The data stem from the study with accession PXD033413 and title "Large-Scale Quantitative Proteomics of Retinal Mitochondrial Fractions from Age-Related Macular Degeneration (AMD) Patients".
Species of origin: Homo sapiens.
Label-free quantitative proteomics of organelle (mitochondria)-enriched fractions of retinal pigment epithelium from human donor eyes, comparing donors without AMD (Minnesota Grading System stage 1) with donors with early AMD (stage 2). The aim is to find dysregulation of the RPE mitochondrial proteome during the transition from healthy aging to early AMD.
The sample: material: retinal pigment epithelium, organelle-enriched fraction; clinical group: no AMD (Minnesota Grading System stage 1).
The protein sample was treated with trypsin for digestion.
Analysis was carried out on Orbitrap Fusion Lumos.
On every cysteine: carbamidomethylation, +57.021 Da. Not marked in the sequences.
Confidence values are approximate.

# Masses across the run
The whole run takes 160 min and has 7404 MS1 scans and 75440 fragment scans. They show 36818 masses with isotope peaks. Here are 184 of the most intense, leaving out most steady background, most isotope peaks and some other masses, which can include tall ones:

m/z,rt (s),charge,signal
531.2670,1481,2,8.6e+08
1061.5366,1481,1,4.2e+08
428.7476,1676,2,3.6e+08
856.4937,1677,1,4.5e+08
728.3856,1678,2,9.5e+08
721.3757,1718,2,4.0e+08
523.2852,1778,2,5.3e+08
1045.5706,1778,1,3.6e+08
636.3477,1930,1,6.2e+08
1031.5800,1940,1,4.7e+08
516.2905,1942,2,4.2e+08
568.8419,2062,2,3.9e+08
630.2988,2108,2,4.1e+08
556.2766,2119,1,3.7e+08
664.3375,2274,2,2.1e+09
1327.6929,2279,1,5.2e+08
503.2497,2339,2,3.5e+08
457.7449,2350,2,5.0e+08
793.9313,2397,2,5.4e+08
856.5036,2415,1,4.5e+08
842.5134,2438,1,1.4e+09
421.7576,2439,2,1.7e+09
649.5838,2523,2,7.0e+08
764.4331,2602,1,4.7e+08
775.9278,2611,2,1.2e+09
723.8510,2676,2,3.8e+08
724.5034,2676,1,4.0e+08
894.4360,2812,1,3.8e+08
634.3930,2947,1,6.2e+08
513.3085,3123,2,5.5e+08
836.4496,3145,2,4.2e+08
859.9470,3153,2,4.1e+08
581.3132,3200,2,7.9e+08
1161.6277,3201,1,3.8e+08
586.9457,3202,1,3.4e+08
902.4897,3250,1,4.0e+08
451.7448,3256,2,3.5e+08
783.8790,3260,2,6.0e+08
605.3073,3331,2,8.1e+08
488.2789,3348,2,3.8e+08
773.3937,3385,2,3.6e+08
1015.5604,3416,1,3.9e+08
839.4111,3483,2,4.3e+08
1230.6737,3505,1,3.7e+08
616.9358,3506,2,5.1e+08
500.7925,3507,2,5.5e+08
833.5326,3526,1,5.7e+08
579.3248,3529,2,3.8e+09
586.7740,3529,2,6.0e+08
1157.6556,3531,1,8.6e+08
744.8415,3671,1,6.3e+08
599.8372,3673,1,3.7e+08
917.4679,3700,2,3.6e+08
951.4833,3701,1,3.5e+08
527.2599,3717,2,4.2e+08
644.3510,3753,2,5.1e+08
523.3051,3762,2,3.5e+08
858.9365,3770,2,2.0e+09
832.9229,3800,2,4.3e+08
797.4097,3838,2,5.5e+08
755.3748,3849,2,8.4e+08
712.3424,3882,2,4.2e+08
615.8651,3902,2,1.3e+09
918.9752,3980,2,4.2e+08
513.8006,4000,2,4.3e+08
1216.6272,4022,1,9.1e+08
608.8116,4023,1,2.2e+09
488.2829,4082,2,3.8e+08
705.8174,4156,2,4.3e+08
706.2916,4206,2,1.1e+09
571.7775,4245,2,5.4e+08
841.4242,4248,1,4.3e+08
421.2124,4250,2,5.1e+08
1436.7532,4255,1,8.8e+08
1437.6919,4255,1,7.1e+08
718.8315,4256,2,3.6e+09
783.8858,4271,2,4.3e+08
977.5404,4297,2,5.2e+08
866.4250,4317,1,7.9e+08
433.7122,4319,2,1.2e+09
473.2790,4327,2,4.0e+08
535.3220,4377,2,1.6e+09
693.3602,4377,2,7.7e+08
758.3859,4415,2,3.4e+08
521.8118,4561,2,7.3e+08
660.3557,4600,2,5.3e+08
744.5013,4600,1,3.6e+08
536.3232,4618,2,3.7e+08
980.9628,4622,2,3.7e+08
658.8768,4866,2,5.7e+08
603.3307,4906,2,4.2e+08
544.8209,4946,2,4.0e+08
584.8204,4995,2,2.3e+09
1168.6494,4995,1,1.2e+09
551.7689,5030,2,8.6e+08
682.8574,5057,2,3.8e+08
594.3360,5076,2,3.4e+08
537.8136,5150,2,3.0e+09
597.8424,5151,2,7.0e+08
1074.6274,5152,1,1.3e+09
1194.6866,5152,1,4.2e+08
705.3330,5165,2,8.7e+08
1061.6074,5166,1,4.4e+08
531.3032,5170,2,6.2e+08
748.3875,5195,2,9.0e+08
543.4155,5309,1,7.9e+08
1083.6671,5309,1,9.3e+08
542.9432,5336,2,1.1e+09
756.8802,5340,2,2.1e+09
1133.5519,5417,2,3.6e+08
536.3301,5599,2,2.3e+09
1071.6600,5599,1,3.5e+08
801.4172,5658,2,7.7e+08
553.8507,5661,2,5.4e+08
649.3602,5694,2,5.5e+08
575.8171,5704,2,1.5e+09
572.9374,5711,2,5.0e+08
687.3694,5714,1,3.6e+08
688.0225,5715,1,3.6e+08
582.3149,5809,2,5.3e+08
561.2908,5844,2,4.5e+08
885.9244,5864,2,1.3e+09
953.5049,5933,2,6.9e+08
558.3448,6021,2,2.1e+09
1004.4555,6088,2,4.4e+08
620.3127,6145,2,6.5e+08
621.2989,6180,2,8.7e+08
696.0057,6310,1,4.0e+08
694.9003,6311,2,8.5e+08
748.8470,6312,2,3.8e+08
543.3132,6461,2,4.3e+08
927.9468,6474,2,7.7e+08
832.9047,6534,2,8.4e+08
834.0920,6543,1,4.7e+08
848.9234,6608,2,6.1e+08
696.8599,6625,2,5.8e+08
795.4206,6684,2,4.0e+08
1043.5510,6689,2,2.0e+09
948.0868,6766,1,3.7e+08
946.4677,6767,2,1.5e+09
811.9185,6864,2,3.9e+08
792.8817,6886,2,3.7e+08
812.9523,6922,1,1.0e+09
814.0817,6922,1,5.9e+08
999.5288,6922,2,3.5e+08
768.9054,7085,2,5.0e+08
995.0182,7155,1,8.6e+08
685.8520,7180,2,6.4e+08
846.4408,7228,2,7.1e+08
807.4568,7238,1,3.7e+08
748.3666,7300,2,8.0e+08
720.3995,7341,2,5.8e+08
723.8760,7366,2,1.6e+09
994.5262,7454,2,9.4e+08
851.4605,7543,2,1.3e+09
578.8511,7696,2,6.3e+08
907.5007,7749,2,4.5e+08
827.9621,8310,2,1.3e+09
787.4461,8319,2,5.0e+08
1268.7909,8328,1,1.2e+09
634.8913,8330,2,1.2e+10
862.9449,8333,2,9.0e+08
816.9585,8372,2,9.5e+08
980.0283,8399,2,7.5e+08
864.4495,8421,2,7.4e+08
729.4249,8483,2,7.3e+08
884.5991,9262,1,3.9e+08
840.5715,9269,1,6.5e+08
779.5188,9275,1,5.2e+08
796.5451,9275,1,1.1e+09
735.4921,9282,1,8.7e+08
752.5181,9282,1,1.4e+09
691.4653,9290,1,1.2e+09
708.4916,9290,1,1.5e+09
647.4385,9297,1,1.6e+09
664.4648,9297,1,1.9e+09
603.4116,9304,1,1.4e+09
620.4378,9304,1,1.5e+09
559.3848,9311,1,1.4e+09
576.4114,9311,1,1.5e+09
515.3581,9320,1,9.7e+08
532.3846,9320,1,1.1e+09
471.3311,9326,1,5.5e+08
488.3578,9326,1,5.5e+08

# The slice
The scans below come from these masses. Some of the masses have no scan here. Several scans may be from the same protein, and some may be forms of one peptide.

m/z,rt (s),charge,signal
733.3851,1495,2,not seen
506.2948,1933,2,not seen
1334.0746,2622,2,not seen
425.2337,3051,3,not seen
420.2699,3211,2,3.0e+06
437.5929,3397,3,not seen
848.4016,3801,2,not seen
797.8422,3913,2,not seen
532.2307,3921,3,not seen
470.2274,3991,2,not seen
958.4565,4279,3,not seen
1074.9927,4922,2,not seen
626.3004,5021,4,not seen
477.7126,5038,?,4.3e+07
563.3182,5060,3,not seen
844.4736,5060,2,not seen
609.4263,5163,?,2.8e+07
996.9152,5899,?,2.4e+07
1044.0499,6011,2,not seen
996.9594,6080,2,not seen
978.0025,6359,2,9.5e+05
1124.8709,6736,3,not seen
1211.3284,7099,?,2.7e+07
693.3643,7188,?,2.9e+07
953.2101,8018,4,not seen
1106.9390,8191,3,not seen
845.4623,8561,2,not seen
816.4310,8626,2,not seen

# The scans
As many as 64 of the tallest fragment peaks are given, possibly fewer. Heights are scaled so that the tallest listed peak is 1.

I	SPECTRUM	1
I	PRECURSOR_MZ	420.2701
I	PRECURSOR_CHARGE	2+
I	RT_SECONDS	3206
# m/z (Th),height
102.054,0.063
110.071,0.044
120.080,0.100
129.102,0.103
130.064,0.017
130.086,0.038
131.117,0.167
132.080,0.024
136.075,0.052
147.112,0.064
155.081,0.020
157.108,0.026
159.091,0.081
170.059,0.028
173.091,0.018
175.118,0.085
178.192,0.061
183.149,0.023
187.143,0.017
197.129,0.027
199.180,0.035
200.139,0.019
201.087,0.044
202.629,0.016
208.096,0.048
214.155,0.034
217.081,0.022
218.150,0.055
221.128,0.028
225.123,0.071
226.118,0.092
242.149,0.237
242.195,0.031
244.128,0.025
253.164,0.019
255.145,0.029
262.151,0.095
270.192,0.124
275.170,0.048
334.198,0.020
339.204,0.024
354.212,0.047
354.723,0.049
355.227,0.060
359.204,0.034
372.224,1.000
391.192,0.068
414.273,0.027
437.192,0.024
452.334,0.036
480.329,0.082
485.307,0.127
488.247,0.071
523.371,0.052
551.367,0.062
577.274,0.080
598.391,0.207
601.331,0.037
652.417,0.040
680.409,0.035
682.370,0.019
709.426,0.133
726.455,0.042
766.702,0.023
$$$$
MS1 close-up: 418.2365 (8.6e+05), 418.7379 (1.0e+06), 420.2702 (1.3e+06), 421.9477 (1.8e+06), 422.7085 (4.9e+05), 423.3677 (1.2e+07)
Top hit: LQIIPGAK (near certain, 99%)
Matched peaks:
ion	m/z
y1-H2O	129.102
y1-NH3	130.086
y1	147.112
PG internal	155.081
y2-H2O	200.139
a2	214.155
y2	218.150
b2-NH3	225.123
PGA internal	226.118
b2	242.149
y3	275.170
IPGA internal	339.204
y4-H2O	354.212
y4	372.224
y5	485.307
y6	598.391
y7-NH3	709.426
y7	726.455

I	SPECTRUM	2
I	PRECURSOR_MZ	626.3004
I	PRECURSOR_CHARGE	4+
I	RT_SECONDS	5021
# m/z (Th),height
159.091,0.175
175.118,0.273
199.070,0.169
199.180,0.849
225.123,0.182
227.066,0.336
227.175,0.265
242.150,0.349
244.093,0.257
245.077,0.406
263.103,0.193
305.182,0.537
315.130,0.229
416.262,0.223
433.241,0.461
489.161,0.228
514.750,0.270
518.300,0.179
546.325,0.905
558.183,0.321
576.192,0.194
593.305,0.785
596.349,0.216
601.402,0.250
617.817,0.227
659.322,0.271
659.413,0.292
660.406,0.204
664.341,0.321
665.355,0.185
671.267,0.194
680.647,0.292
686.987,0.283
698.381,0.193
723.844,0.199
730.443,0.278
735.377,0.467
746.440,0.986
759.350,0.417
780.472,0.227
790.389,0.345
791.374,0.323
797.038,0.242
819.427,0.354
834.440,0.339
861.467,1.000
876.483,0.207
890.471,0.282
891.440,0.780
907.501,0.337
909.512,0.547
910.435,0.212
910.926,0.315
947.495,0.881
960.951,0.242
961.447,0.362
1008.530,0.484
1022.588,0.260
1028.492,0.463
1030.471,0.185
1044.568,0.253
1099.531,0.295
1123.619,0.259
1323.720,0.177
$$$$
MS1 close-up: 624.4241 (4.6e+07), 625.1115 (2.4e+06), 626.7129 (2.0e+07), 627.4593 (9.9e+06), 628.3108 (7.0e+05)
Top hit: ILMSHTSGSAAEAFAHTMQDLQR (near certain, 99%)
Matched peaks:
ion	m/z
y1	175.118
a2	199.180
b2	227.175
y3	416.262
y8++	514.750
y11++	659.322
y12++	723.844
y6	790.389
y22+++	797.038
y7	891.440
y17++	910.435
y18++	960.951
y18++ iso1	961.447
y8	1028.492
y9	1099.531

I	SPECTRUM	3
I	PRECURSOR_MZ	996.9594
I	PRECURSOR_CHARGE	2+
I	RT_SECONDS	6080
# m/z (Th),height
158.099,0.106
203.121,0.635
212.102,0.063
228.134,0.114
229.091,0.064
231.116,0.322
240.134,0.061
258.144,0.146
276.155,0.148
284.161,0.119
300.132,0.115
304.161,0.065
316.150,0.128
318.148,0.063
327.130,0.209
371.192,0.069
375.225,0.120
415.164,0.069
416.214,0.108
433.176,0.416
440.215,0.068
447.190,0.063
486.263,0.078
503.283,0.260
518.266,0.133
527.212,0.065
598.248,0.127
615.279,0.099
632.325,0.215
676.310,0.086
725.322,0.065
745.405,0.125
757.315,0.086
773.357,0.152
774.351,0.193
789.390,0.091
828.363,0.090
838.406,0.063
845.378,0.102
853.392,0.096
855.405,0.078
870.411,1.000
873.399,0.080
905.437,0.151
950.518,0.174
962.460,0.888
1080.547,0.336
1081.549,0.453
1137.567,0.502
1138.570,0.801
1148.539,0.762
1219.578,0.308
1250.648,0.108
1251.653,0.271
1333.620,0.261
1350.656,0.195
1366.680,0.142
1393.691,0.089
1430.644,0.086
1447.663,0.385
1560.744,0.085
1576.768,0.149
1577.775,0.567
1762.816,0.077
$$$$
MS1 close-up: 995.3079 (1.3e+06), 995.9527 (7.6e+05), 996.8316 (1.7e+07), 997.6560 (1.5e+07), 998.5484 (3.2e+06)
Top hit: MVSDINNAWGCLEQVEK (near certain, 99%)
Matched peaks:
ion	m/z
a2	203.121
IN internal	228.134
NN internal	229.091
b2	231.116
y2-H2O	258.144
y2	276.155
NNA internal	300.132
SDI internal	316.150
b3	318.148
LEQ internal	371.192
y3	375.225
b4-H2O	415.164
b4	433.176
y4	503.283
y5	632.325
y6	745.405
b7-NH3	757.315
b7	774.351
b8-NH3	828.363
b8	845.378
y15-NH3++	873.399
y7	905.437
y8	962.460
y9	1148.539
y10	1219.578
y11	1333.620
y12-NH3	1430.644
y12	1447.663
y13	1560.744
y15	1762.816
Likely co-fragmented peptide: TSLNPNDLGPLPPGWEER/2 at m/z 996.49, with y2 304.161, b4 416.214, y6 773.357, y7 870.411, y9 1080.547, y10 1137.567, y11 1250.648, y14 1576.768

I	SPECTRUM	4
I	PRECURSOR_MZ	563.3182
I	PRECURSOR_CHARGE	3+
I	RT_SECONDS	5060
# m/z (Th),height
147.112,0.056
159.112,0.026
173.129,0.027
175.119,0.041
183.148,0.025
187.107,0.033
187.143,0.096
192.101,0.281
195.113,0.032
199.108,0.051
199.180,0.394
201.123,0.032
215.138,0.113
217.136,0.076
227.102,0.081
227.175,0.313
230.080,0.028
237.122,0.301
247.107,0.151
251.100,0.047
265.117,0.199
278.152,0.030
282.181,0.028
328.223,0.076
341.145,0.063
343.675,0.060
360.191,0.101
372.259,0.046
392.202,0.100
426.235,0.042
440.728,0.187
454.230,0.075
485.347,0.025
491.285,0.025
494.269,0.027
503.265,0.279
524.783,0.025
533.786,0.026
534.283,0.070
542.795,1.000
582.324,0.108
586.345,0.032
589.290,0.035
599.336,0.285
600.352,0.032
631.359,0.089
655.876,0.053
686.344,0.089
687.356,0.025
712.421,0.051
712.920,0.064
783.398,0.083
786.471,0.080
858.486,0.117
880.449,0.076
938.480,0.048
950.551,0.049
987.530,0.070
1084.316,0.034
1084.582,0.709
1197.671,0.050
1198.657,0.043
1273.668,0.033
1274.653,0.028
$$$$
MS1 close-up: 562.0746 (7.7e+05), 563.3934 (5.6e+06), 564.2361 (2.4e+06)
Top hit: YTIIIPENLKPQMK (near certain, 99%)
Matched peaks:
ion	m/z
y1	147.112
TI-CO internal	187.143
PE-CO internal	199.108
II-CO internal	199.180
TI internal	215.138
PE internal	227.102
II internal	227.175
a2	237.122
b2-H2O	247.107
b2	265.117
y2	278.152
TII internal	328.223
PEN internal	341.145
b3-H2O	360.191
IPEN internal	454.230
b4	491.285
y8++	494.269
y4	503.265
y9-H2O++	533.786
y9-NH3++	534.283
y9++	542.795
PENLK internal	582.324
y10++	599.336
y5	631.359
y11++	655.876
y12++	712.421
y12++ iso1	712.920
y7	858.486
y8	987.530
y9	1084.582
y10	1197.671

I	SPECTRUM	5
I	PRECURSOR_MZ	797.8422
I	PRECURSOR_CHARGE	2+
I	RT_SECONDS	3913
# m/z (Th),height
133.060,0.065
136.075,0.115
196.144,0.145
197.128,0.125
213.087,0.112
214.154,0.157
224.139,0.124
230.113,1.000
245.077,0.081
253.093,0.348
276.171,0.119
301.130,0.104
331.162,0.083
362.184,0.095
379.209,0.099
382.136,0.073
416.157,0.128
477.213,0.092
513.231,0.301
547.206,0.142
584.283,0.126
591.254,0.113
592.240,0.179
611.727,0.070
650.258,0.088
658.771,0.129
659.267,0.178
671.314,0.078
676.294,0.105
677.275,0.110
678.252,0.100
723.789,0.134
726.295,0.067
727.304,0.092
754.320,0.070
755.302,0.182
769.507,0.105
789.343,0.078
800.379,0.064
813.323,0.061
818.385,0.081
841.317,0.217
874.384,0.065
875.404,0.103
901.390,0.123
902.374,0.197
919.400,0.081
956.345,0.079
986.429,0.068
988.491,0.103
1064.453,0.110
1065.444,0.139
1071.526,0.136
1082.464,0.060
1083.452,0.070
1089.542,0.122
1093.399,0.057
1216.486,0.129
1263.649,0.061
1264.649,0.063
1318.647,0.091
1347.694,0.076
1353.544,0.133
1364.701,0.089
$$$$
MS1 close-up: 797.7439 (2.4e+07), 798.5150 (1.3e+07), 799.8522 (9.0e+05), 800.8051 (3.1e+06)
Top hit: QLHDDYFYHDEL (very likely, 90%)
Matched peaks:
ion	m/z
imm(Y)	136.075
a2	214.154
b2-H2O	224.139
DE internal	245.077
HD internal	253.093
YH internal	301.130
b3-NH3	362.184
b3	379.209
HDE internal	382.136
YHD internal	416.157
b4-NH3	477.213
y4	513.231
b5-H2O	591.254
b5-NH3	592.240
b10-H2O++	658.771
b10-NH3++	659.267
y5	676.294
y10++	677.275
b11-NH3++	723.789
b6-H2O	754.320
b6-NH3	755.302
parent-NH3++	789.343
b7-H2O	901.390
b7-NH3	902.374
b7	919.400
y7	986.429
b8-H2O	1064.453
b8-NH3	1065.444
b8	1082.464
y8-H2O	1083.452
y9	1216.486
y10	1353.544

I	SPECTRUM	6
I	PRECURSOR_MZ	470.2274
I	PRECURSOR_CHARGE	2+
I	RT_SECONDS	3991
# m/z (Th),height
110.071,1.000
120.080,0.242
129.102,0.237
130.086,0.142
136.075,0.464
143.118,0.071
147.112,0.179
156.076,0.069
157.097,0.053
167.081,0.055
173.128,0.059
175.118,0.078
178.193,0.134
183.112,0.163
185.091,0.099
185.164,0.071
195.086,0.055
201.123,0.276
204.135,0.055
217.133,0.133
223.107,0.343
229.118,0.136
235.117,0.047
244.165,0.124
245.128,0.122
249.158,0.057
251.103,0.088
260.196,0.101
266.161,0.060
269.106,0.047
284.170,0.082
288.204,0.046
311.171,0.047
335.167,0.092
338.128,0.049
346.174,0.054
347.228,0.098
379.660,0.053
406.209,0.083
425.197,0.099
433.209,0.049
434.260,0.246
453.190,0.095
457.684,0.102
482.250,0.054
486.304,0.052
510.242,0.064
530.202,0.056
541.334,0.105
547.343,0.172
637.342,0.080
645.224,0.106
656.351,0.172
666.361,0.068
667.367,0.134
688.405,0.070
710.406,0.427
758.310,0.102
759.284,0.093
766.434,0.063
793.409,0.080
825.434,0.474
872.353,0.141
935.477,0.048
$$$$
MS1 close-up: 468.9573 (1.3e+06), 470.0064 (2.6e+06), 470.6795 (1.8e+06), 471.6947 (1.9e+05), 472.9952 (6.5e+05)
Top hit: none found
A peptide near this m/z would explain some peaks: LDYLSSLK/2 at m/z 469.76, with y1 147.112, b2 229.118, y2 260.196, y3 347.228, y4 434.260, y5 547.343, y6 710.406, y7 825.434

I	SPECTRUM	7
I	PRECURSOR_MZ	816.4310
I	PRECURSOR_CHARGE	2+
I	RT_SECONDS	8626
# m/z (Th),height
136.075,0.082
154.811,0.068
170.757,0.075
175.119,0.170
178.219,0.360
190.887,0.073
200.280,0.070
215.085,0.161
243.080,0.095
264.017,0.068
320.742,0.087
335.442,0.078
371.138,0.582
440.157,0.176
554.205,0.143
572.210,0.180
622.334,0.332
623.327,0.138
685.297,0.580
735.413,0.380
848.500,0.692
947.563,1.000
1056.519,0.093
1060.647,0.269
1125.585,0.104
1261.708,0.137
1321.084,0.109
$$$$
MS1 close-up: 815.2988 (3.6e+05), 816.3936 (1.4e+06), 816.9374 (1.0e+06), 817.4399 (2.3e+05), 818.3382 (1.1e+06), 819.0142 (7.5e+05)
Top hit: [Gln->pyro-Glu]-QGGNTMLVKVVM[Oxidation]VTR (likely, 70%) / another sequence or form (long shot, 30%)
Matched peaks:
ion	m/z
y1	175.119
b6-H2O	554.205
b6	572.210
b7	685.297
y7	848.500
y8	947.563
y9	1060.647

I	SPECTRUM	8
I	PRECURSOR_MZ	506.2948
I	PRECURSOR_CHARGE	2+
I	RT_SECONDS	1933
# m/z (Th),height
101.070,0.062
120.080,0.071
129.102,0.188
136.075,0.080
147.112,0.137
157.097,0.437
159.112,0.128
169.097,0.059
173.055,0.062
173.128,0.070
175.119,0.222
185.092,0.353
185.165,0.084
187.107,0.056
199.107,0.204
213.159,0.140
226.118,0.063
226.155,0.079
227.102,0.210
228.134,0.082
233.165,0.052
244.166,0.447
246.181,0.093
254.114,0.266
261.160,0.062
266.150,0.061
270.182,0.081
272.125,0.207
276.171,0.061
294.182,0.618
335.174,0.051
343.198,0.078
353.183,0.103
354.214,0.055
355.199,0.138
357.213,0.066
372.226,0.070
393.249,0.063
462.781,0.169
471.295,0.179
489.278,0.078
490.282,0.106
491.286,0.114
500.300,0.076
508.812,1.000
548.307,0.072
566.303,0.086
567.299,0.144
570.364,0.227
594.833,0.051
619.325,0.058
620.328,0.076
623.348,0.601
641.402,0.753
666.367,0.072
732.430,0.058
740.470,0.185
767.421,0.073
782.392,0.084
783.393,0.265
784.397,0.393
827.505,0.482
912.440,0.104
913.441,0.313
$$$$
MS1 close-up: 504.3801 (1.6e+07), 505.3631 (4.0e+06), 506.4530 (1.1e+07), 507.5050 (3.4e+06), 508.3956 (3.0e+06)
Top hit: SPSVAVVQPK (near certain, 99%)
Matched peaks:
ion	m/z
imm(Q)	101.070
y1-H2O	129.102
y1	147.112
a2	157.097
b2	185.092
y2-H2O	226.155
y2	244.166
b3-H2O	254.114
VAV internal	270.182
b3	272.125
b4-H2O	353.183
y3-H2O	354.214
y3-NH3	355.199
SVAV internal	357.213
y3	372.226
y9++	462.781
y4	471.295
y5	570.364
y6	641.402
y7	740.470
y8	827.505

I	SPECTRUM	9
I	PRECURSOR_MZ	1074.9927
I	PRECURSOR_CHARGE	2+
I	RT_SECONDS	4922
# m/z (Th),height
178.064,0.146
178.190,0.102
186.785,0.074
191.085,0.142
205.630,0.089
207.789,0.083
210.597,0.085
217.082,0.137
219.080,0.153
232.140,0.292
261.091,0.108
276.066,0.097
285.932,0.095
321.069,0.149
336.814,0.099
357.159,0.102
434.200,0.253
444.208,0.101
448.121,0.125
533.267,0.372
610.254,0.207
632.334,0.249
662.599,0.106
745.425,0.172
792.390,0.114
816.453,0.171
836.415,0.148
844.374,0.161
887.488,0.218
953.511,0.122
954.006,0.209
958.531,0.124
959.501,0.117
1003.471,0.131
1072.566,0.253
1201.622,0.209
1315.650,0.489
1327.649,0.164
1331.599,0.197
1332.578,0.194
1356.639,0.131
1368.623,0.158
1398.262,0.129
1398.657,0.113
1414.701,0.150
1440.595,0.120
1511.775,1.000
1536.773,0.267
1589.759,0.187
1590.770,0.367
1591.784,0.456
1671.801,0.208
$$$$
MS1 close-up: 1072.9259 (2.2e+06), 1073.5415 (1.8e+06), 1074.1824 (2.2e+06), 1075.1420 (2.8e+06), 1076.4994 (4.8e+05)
Top hit: SMVCCPVNENAAALVVSDGR (near certain, 99%)
Matched peaks:
ion	m/z
a2	191.085
b2	219.080
y2	232.140
CC internal	321.069
CPV internal	357.159
y4	434.200
y5	533.267
y6	632.334
y7	745.425
y8	816.453
y16++	836.415
y9	887.488
y10	958.531
y11	1072.566
y12	1201.622
y13	1315.650
y14	1414.701
y15	1511.775
y16	1671.801

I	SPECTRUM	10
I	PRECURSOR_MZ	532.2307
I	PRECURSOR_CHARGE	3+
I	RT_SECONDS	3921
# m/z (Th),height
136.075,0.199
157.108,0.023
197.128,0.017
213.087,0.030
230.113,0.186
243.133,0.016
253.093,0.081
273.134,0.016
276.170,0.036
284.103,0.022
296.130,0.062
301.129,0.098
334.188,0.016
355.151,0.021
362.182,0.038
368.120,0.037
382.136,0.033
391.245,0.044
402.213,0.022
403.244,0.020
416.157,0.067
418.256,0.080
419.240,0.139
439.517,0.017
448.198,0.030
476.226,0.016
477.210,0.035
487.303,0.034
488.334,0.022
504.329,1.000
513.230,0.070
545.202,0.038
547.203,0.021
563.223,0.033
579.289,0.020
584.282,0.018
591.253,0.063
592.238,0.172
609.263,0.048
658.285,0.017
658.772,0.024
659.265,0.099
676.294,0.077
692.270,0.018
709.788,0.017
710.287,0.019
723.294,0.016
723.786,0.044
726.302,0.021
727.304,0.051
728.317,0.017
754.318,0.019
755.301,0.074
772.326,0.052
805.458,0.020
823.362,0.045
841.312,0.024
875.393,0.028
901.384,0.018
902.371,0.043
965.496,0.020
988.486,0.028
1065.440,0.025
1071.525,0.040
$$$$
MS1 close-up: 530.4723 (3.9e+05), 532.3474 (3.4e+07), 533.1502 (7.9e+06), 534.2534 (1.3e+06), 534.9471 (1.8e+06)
Top hit: QLHDDYFYHDEL (very likely, 90%)
Matched peaks:
ion	m/z
imm(Y)	136.075
y2-H2O	243.133
b5-H2O++	296.130
b3-NH3	362.182
HDD internal	368.120
HDE internal	382.136
YHD internal	416.157
FYH internal	448.198
b4-H2O	476.226
b4-NH3	477.210
y4	513.230
YHDE internal	545.202
FYHD internal	563.223
b5-H2O	591.253
b5-NH3	592.238
b5	609.263
y5-H2O	658.285
b10-H2O++	658.772
b10-NH3++	659.265
y5	676.294
b11-H2O++	723.294
b11-NH3++	723.786
b6-H2O	754.318
b6-NH3	755.301
b6	772.326
y6	823.362
b7-H2O	901.384
b7-NH3	902.371
b8-NH3	1065.440

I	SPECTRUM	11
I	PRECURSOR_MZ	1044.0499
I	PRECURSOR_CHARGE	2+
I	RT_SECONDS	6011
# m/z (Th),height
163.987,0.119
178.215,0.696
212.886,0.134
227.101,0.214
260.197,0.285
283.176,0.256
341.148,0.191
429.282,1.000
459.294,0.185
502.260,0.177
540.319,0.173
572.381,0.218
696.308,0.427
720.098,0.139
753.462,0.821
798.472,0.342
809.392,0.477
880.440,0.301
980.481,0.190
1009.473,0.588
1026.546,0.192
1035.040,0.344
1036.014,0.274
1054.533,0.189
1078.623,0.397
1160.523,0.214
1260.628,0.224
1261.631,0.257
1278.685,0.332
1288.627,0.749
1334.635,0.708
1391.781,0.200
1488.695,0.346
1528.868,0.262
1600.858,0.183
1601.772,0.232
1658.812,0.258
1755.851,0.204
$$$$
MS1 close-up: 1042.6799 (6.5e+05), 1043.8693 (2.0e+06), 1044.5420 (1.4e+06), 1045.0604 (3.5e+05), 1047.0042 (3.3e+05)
Top hit: [Acetyl]-SNPFAHLAEPLDPVQPGKK (near certain, 99%)
Matched peaks:
ion	m/z
EP internal	227.101
PGK internal	283.176
b3	341.148
y4	429.282
y5-NH3	540.319
b6	696.308
y7	753.462
b7	809.392
b8	880.440
b9	1009.473
parent-H2O++	1035.040
y10	1078.623
y12	1278.685
b12	1334.635
y13	1391.781
y14	1528.868
b15	1658.812
b16	1755.851
Likely co-fragmented peptide: YPLLLQSIGQNTEEPTER/2 at m/z 1044.53, with y4 502.260, y10 1160.523, y13 1488.695, y14 1601.772

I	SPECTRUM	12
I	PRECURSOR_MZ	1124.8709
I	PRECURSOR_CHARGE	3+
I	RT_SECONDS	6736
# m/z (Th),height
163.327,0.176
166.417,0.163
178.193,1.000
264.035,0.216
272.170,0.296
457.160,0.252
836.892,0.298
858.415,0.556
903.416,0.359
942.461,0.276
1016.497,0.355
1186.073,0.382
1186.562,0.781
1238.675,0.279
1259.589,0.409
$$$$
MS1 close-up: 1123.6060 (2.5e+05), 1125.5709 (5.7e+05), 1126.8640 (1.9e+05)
Top hit: KACSPSNIPAVIITDMGTQEDGALEETQGSPR (toss-up, 60%) / another sequence or form (toss-up, 40%)
Matched peaks:
ion	m/z
y2	272.170
b8	858.415
y8	903.416
y9	1016.497
b12	1238.675
y12	1259.589

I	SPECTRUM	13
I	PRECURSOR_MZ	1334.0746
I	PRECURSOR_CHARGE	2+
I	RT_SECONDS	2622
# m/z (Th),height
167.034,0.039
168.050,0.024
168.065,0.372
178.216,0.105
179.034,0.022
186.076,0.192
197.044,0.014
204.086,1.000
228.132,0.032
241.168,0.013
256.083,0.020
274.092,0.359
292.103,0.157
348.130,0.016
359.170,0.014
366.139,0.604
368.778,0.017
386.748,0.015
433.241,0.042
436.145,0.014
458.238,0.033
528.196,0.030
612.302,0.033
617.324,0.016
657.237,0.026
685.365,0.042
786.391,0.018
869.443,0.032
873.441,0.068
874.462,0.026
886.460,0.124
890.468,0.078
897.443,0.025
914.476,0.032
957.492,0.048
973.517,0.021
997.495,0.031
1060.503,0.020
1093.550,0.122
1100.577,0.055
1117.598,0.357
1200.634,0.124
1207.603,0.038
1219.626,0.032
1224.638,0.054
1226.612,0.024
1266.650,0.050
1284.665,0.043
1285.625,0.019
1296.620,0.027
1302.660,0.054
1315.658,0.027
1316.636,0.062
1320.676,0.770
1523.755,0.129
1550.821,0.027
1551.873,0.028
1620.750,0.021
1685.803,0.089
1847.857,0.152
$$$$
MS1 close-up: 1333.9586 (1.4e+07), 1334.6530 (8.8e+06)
Top hit: VQPFN[Glycan:HexNAc3Hex4NeuAc1]VTQGK picked at isotope +1 (very likely, 90%)
Matched peaks:
ion	m/z
HexNAc-2H2O oxonium	168.065
HexNAc-H2O oxonium	186.076
HexNAc oxonium	204.086
b2	228.132
NeuAc-H2O oxonium	274.092
NeuAc oxonium	292.103
PFN internal	359.170
HexHexNAc oxonium	366.139
y4	433.241
PFNV internal	458.238
Hex2HexNAc oxonium	528.196
HexHexNAcNeuAc oxonium	657.237
b6	685.365
y8-NH3	873.441
y8	890.468
b8-NH3	897.443
b8	914.476
Y0	1117.598
Y1	1320.676
Y2	1523.755
Y3	1685.803
Y4	1847.857

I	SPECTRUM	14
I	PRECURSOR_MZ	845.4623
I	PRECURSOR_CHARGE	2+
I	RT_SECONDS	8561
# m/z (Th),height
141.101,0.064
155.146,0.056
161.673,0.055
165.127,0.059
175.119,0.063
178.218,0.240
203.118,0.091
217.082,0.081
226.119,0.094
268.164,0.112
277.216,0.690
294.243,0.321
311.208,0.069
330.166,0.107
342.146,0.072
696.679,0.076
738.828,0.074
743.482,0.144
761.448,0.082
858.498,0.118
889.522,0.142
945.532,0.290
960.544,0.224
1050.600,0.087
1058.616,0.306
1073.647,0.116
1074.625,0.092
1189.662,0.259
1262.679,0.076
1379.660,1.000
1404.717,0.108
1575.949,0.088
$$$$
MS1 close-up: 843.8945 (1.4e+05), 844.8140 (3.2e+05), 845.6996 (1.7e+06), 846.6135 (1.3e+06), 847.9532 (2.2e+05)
Top hit: ATLSQMLSDLTLQLR (very likely, 90%)
Matched peaks:
ion	m/z
y1	175.119
b3-H2O	268.164
DLT internal	330.166
y6	743.482
y7	858.498
y8	945.532
y9	1058.616
y10	1189.662

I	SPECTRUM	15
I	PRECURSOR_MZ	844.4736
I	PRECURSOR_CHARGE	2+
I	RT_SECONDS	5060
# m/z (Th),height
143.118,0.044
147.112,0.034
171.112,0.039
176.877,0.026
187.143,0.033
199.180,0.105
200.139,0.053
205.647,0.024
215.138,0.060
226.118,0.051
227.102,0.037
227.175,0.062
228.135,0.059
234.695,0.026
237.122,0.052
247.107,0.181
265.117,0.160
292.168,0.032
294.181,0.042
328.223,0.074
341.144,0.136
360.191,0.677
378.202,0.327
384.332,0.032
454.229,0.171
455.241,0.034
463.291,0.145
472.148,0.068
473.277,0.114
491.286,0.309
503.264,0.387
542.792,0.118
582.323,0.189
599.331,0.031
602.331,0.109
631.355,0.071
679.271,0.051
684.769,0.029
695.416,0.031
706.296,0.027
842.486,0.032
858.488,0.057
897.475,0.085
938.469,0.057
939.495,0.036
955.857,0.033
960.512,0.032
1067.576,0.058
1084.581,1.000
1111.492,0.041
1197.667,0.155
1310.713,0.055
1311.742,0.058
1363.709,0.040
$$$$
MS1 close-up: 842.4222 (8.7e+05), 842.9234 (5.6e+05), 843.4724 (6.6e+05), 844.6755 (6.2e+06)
The same neutral mass as scan 4, at another charge and at about the same time. Shared peaks include that scan's y1, y4, y5, y7, y9, y9++, y10 and y10++.
Top hit: YTIIIPENLKPQMK (near certain, 99%)
Matched peaks:
ion	m/z
y1	147.112
TI-CO internal	187.143
II-CO internal	199.180
NL-CO internal	200.139
TI internal	215.138
PQ internal	226.118
PE internal	227.102
II internal	227.175
NL internal	228.135
a2	237.122
b2-H2O	247.107
b2	265.117
TII internal	328.223
PEN internal	341.144
b3-H2O	360.191
b3	378.202
IPEN internal	454.229
a4	463.291
b4-H2O	473.277
b4	491.286
y4	503.264
y9++	542.792
PENLK internal	582.323
y10++	599.331
y5	631.355
y7	858.488
y9	1084.581
y10	1197.667

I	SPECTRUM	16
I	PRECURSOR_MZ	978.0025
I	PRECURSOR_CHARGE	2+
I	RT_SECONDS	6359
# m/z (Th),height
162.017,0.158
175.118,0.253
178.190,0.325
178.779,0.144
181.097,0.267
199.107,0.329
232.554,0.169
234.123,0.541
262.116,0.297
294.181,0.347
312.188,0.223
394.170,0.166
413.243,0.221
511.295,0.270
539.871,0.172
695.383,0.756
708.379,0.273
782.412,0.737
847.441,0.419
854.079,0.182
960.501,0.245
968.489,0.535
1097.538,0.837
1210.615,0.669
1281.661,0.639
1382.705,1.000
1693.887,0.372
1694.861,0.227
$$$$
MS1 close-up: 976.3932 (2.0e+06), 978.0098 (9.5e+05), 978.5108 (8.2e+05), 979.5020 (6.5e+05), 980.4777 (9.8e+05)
Top hit: NFPTITALEWSPSHNLK (near certain, 99%)
Matched peaks:
ion	m/z
PT-H2O internal	181.097
PT internal	199.107
a2	234.123
b2	262.116
PTI-H2O internal	294.181
PTI internal	312.188
y4	511.295
y6	695.383
y7	782.412
y15++	847.441
y8	968.489
y9	1097.538
y10	1210.615
y11	1281.661
y12	1382.705
y15	1693.887

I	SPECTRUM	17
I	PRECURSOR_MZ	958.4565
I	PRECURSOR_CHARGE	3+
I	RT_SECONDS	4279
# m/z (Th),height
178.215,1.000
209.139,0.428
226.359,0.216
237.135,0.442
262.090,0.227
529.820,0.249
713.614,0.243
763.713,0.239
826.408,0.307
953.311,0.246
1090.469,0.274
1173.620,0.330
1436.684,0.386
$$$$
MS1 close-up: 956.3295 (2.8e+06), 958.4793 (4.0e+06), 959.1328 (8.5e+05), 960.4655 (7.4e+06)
Top hit: no peptide assigned

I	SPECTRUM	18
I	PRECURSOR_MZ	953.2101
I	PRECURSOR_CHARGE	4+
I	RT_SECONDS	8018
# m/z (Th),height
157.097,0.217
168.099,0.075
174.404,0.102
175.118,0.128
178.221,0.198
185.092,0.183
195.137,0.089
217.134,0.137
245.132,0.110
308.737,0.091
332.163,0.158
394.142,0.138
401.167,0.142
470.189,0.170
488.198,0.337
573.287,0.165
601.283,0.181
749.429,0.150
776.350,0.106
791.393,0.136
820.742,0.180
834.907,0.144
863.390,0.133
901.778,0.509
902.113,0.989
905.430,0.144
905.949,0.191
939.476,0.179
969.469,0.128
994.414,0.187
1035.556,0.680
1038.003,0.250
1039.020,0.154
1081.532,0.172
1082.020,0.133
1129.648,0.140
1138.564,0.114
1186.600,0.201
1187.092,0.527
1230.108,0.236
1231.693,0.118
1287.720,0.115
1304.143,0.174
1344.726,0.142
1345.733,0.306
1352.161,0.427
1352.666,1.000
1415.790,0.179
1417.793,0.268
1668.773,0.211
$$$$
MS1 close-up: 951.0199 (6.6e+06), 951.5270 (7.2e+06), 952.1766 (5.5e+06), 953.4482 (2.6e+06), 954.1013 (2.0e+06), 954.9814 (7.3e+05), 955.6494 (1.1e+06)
Top hit: SPSTDIFDMIPFSPISHQSSMPTRN[Deamidated]GTQPPPVPSR (very likely, 85%) / another sequence or form (long shot, 15%)
Matched peaks:
ion	m/z
a2	157.097
y1	175.118
b2	185.092
MI internal	245.132
PFS internal	332.163
FDM internal	394.142
PSTD internal	401.167
b5-H2O	470.189
b5	488.198
a6	573.287
b6	601.283
y7	749.429
y22+++	791.393
b8	863.390
y25+++	901.778
y25+++ iso1	902.113
y26+++	939.476
y18++	969.469
b9	994.414
y10	1035.556
y19++	1038.003
y20++	1081.532
y22++	1186.600
y22++ iso1	1187.092
y23++	1230.108
y25++	1352.161
y25++ iso1	1352.666

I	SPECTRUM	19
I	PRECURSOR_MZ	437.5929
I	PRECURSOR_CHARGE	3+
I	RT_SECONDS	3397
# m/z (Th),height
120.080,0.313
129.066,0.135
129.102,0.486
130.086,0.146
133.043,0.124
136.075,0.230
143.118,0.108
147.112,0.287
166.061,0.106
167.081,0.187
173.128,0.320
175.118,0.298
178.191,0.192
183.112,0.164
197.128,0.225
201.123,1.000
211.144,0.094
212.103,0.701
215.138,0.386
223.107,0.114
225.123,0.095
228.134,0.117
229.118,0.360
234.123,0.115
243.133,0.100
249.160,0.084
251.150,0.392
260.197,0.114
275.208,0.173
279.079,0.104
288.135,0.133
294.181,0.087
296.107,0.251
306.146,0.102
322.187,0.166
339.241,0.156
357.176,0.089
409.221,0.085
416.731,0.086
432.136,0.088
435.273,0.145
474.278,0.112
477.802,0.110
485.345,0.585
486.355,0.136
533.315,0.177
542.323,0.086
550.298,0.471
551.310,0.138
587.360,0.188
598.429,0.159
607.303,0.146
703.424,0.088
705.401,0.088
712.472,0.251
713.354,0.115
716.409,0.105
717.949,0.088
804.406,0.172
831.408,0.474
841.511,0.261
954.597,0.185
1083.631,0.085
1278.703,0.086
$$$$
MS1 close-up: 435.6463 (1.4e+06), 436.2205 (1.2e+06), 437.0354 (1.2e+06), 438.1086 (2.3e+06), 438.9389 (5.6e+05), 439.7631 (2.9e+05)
Top hit: GAVELENLPLKK (near certain, 99%)
Matched peaks:
ion	m/z
b2	129.066
y1-H2O	129.102
y1-NH3	130.086
y1	147.112
b3	228.134
y2	275.208
PLK internal	339.241
b4	357.176
y8++	477.802
y4	485.345
y9-H2O++	533.315
y9++	542.323
y5	598.429
y6	712.472
y7	841.511
y8	954.597
y9	1083.631

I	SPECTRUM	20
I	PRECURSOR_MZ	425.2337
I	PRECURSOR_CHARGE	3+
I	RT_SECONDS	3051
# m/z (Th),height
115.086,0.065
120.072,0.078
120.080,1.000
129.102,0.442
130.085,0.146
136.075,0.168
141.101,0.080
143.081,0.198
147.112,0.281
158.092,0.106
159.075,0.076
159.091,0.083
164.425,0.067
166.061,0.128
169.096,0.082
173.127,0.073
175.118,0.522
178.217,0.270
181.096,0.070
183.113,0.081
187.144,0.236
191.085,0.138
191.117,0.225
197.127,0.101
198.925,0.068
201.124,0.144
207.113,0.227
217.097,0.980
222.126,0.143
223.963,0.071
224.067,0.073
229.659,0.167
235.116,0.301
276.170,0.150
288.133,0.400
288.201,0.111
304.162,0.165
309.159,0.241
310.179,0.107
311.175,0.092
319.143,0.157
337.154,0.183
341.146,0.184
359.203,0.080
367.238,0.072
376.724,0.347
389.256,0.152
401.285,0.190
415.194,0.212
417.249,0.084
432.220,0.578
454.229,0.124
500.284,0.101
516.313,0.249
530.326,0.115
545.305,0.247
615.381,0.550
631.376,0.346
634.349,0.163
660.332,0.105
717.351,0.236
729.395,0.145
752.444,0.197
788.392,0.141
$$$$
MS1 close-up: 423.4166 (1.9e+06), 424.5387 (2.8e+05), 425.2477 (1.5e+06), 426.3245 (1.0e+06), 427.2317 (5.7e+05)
Top hit: FKLPAGDLQER (near certain, 99%)
Matched peaks:
ion	m/z
imm(F)	120.080
y1-NH3	158.092
y1	175.118
b2	276.170
y2	304.162
PAGD internal	341.146
b3	389.256
y3-NH3	415.194
y3	432.220
PAGDL internal	454.229
y4	545.305
y5	660.332
y6	717.351
b7	729.395
y7	788.392

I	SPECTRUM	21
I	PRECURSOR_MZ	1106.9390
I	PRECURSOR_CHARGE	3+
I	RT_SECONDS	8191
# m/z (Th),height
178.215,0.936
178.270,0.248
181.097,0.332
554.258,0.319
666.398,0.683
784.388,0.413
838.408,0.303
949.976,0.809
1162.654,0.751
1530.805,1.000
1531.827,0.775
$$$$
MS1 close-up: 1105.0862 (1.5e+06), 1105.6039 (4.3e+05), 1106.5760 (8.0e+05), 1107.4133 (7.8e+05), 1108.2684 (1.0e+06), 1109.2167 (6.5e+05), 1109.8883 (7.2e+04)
Top hit: HAPTYTIPLSPVLSPTLPAEAPTAQVPPSLPR (toss-up, 60%) / another sequence or form (toss-up, 40%)
Matched peaks:
ion	m/z
y6	666.398
b7	784.388
y11	1162.654
y15	1530.805

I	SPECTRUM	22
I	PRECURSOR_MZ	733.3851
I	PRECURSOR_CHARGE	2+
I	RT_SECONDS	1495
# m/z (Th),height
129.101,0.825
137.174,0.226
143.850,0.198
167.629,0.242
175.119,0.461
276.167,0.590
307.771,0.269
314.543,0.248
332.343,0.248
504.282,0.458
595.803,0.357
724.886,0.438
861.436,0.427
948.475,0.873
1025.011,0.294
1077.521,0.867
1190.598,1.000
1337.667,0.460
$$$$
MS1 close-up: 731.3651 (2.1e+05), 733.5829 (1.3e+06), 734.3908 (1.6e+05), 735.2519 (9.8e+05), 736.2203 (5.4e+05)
Top hit: KFLESGGKDVETR (near certain, 99%)
Matched peaks:
ion	m/z
y1	175.119
b2	276.167
y4	504.282
b11++	595.803
parent-NH3++	724.886
y8	861.436
y9	948.475
y10	1077.521
b11	1190.598
y12	1337.667

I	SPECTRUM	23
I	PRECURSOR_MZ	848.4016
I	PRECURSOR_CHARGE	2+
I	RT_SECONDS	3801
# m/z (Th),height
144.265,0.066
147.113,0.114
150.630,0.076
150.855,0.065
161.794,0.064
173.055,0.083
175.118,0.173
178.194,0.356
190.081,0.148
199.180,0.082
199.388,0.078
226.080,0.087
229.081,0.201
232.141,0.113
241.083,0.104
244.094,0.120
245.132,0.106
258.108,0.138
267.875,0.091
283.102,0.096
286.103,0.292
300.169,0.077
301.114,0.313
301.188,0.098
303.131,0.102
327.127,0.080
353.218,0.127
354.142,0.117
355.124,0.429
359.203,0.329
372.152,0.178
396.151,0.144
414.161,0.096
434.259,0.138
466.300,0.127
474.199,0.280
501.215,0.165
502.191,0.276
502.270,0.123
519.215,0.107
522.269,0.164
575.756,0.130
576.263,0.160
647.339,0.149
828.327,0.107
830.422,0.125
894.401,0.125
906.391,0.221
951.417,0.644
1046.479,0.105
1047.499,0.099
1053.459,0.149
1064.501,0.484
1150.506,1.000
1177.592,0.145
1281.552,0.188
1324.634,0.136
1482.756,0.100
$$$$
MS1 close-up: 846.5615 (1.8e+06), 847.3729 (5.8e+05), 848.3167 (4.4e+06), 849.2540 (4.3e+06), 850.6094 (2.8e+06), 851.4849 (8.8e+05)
Top hit: QENFILGSCGTDQVK (near certain, 99%)
Matched peaks:
ion	m/z
y1	147.113
b2-NH3	241.083
b2	258.108
b3-H2O	354.142
b3-NH3	355.124
b3	372.152
b4-H2O	501.215
b4-NH3	502.191
b4	519.215
y6	647.339
y8	894.401
y9	951.417
y10-H2O	1046.479
y10	1064.501
y11	1177.592
y12	1324.634

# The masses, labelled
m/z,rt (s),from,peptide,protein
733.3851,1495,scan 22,KFLESGGKDVETR,GULP1
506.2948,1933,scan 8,SPSVAVVQPK,SLC25A12
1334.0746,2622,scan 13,VQPFN[Glycan:HexNAc3Hex4NeuAc1]VTQGK picked at isotope +1,LAMP2
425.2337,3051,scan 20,FKLPAGDLQER,STX10
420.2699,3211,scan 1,LQIIPGAK,DMXL1
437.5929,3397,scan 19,GAVELENLPLKK,VPS13D
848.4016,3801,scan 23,QENFILGSCGTDQVK,ROGDI
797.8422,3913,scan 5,QLHDDYFYHDEL,RCN2
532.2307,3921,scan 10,QLHDDYFYHDEL,RCN2
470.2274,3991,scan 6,not assigned,-
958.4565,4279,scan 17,not assigned,-
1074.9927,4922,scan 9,SMVCCPVNENAAALVVSDGR,WDR11
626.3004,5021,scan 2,ILMSHTSGSAAEAFAHTMQDLQR,RBP3
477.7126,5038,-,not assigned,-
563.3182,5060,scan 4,YTIIIPENLKPQMK,ACO1
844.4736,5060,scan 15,YTIIIPENLKPQMK,ACO1
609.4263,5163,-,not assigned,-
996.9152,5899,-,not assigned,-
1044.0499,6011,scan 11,[Acetyl]-SNPFAHLAEPLDPVQPGKK,ACO1
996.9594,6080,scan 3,MVSDINNAWGCLEQVEK,ACTN1
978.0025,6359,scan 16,NFPTITALEWSPSHNLK,WDR11
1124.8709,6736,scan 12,KACSPSNIPAVIITDMGTQEDGALEETQGSPR (uncertain),"ITPKB, if the peptide is right"
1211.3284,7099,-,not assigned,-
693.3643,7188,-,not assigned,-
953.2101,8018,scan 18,SPSTDIFDMIPFSPISHQSSMPTRN[Deamidated]GTQPPPVPSR,GULP1
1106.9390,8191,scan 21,HAPTYTIPLSPVLSPTLPAEAPTAQVPPSLPR (uncertain),"DCP1A, if the peptide is right"
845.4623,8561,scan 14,ATLSQMLSDLTLQLR,ARFGEF3
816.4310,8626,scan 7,[Gln->pyro-Glu]-QGGNTMLVKVVM[Oxidation]VTR (uncertain),-

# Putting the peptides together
- Scans 4, 11 and 15: 2 peptides of Cytoplasmic aconitate hydratase (ACO1, P21399). These scans cover residues 2-20 and 835-848 of its 889 residues.
- Scans 9 and 16: 2 peptides of WD repeat-containing protein 11 (WDR11, Q9BZH6). These scans cover residues 360-379 and 609-625 of its 1224 residues.
- Scans 18 and 22: 2 peptides of PTB domain-containing engulfment adapter protein 1 (GULP1, Q9UBP9). These scans cover residues 151-163 and 211-245 of its 304 residues.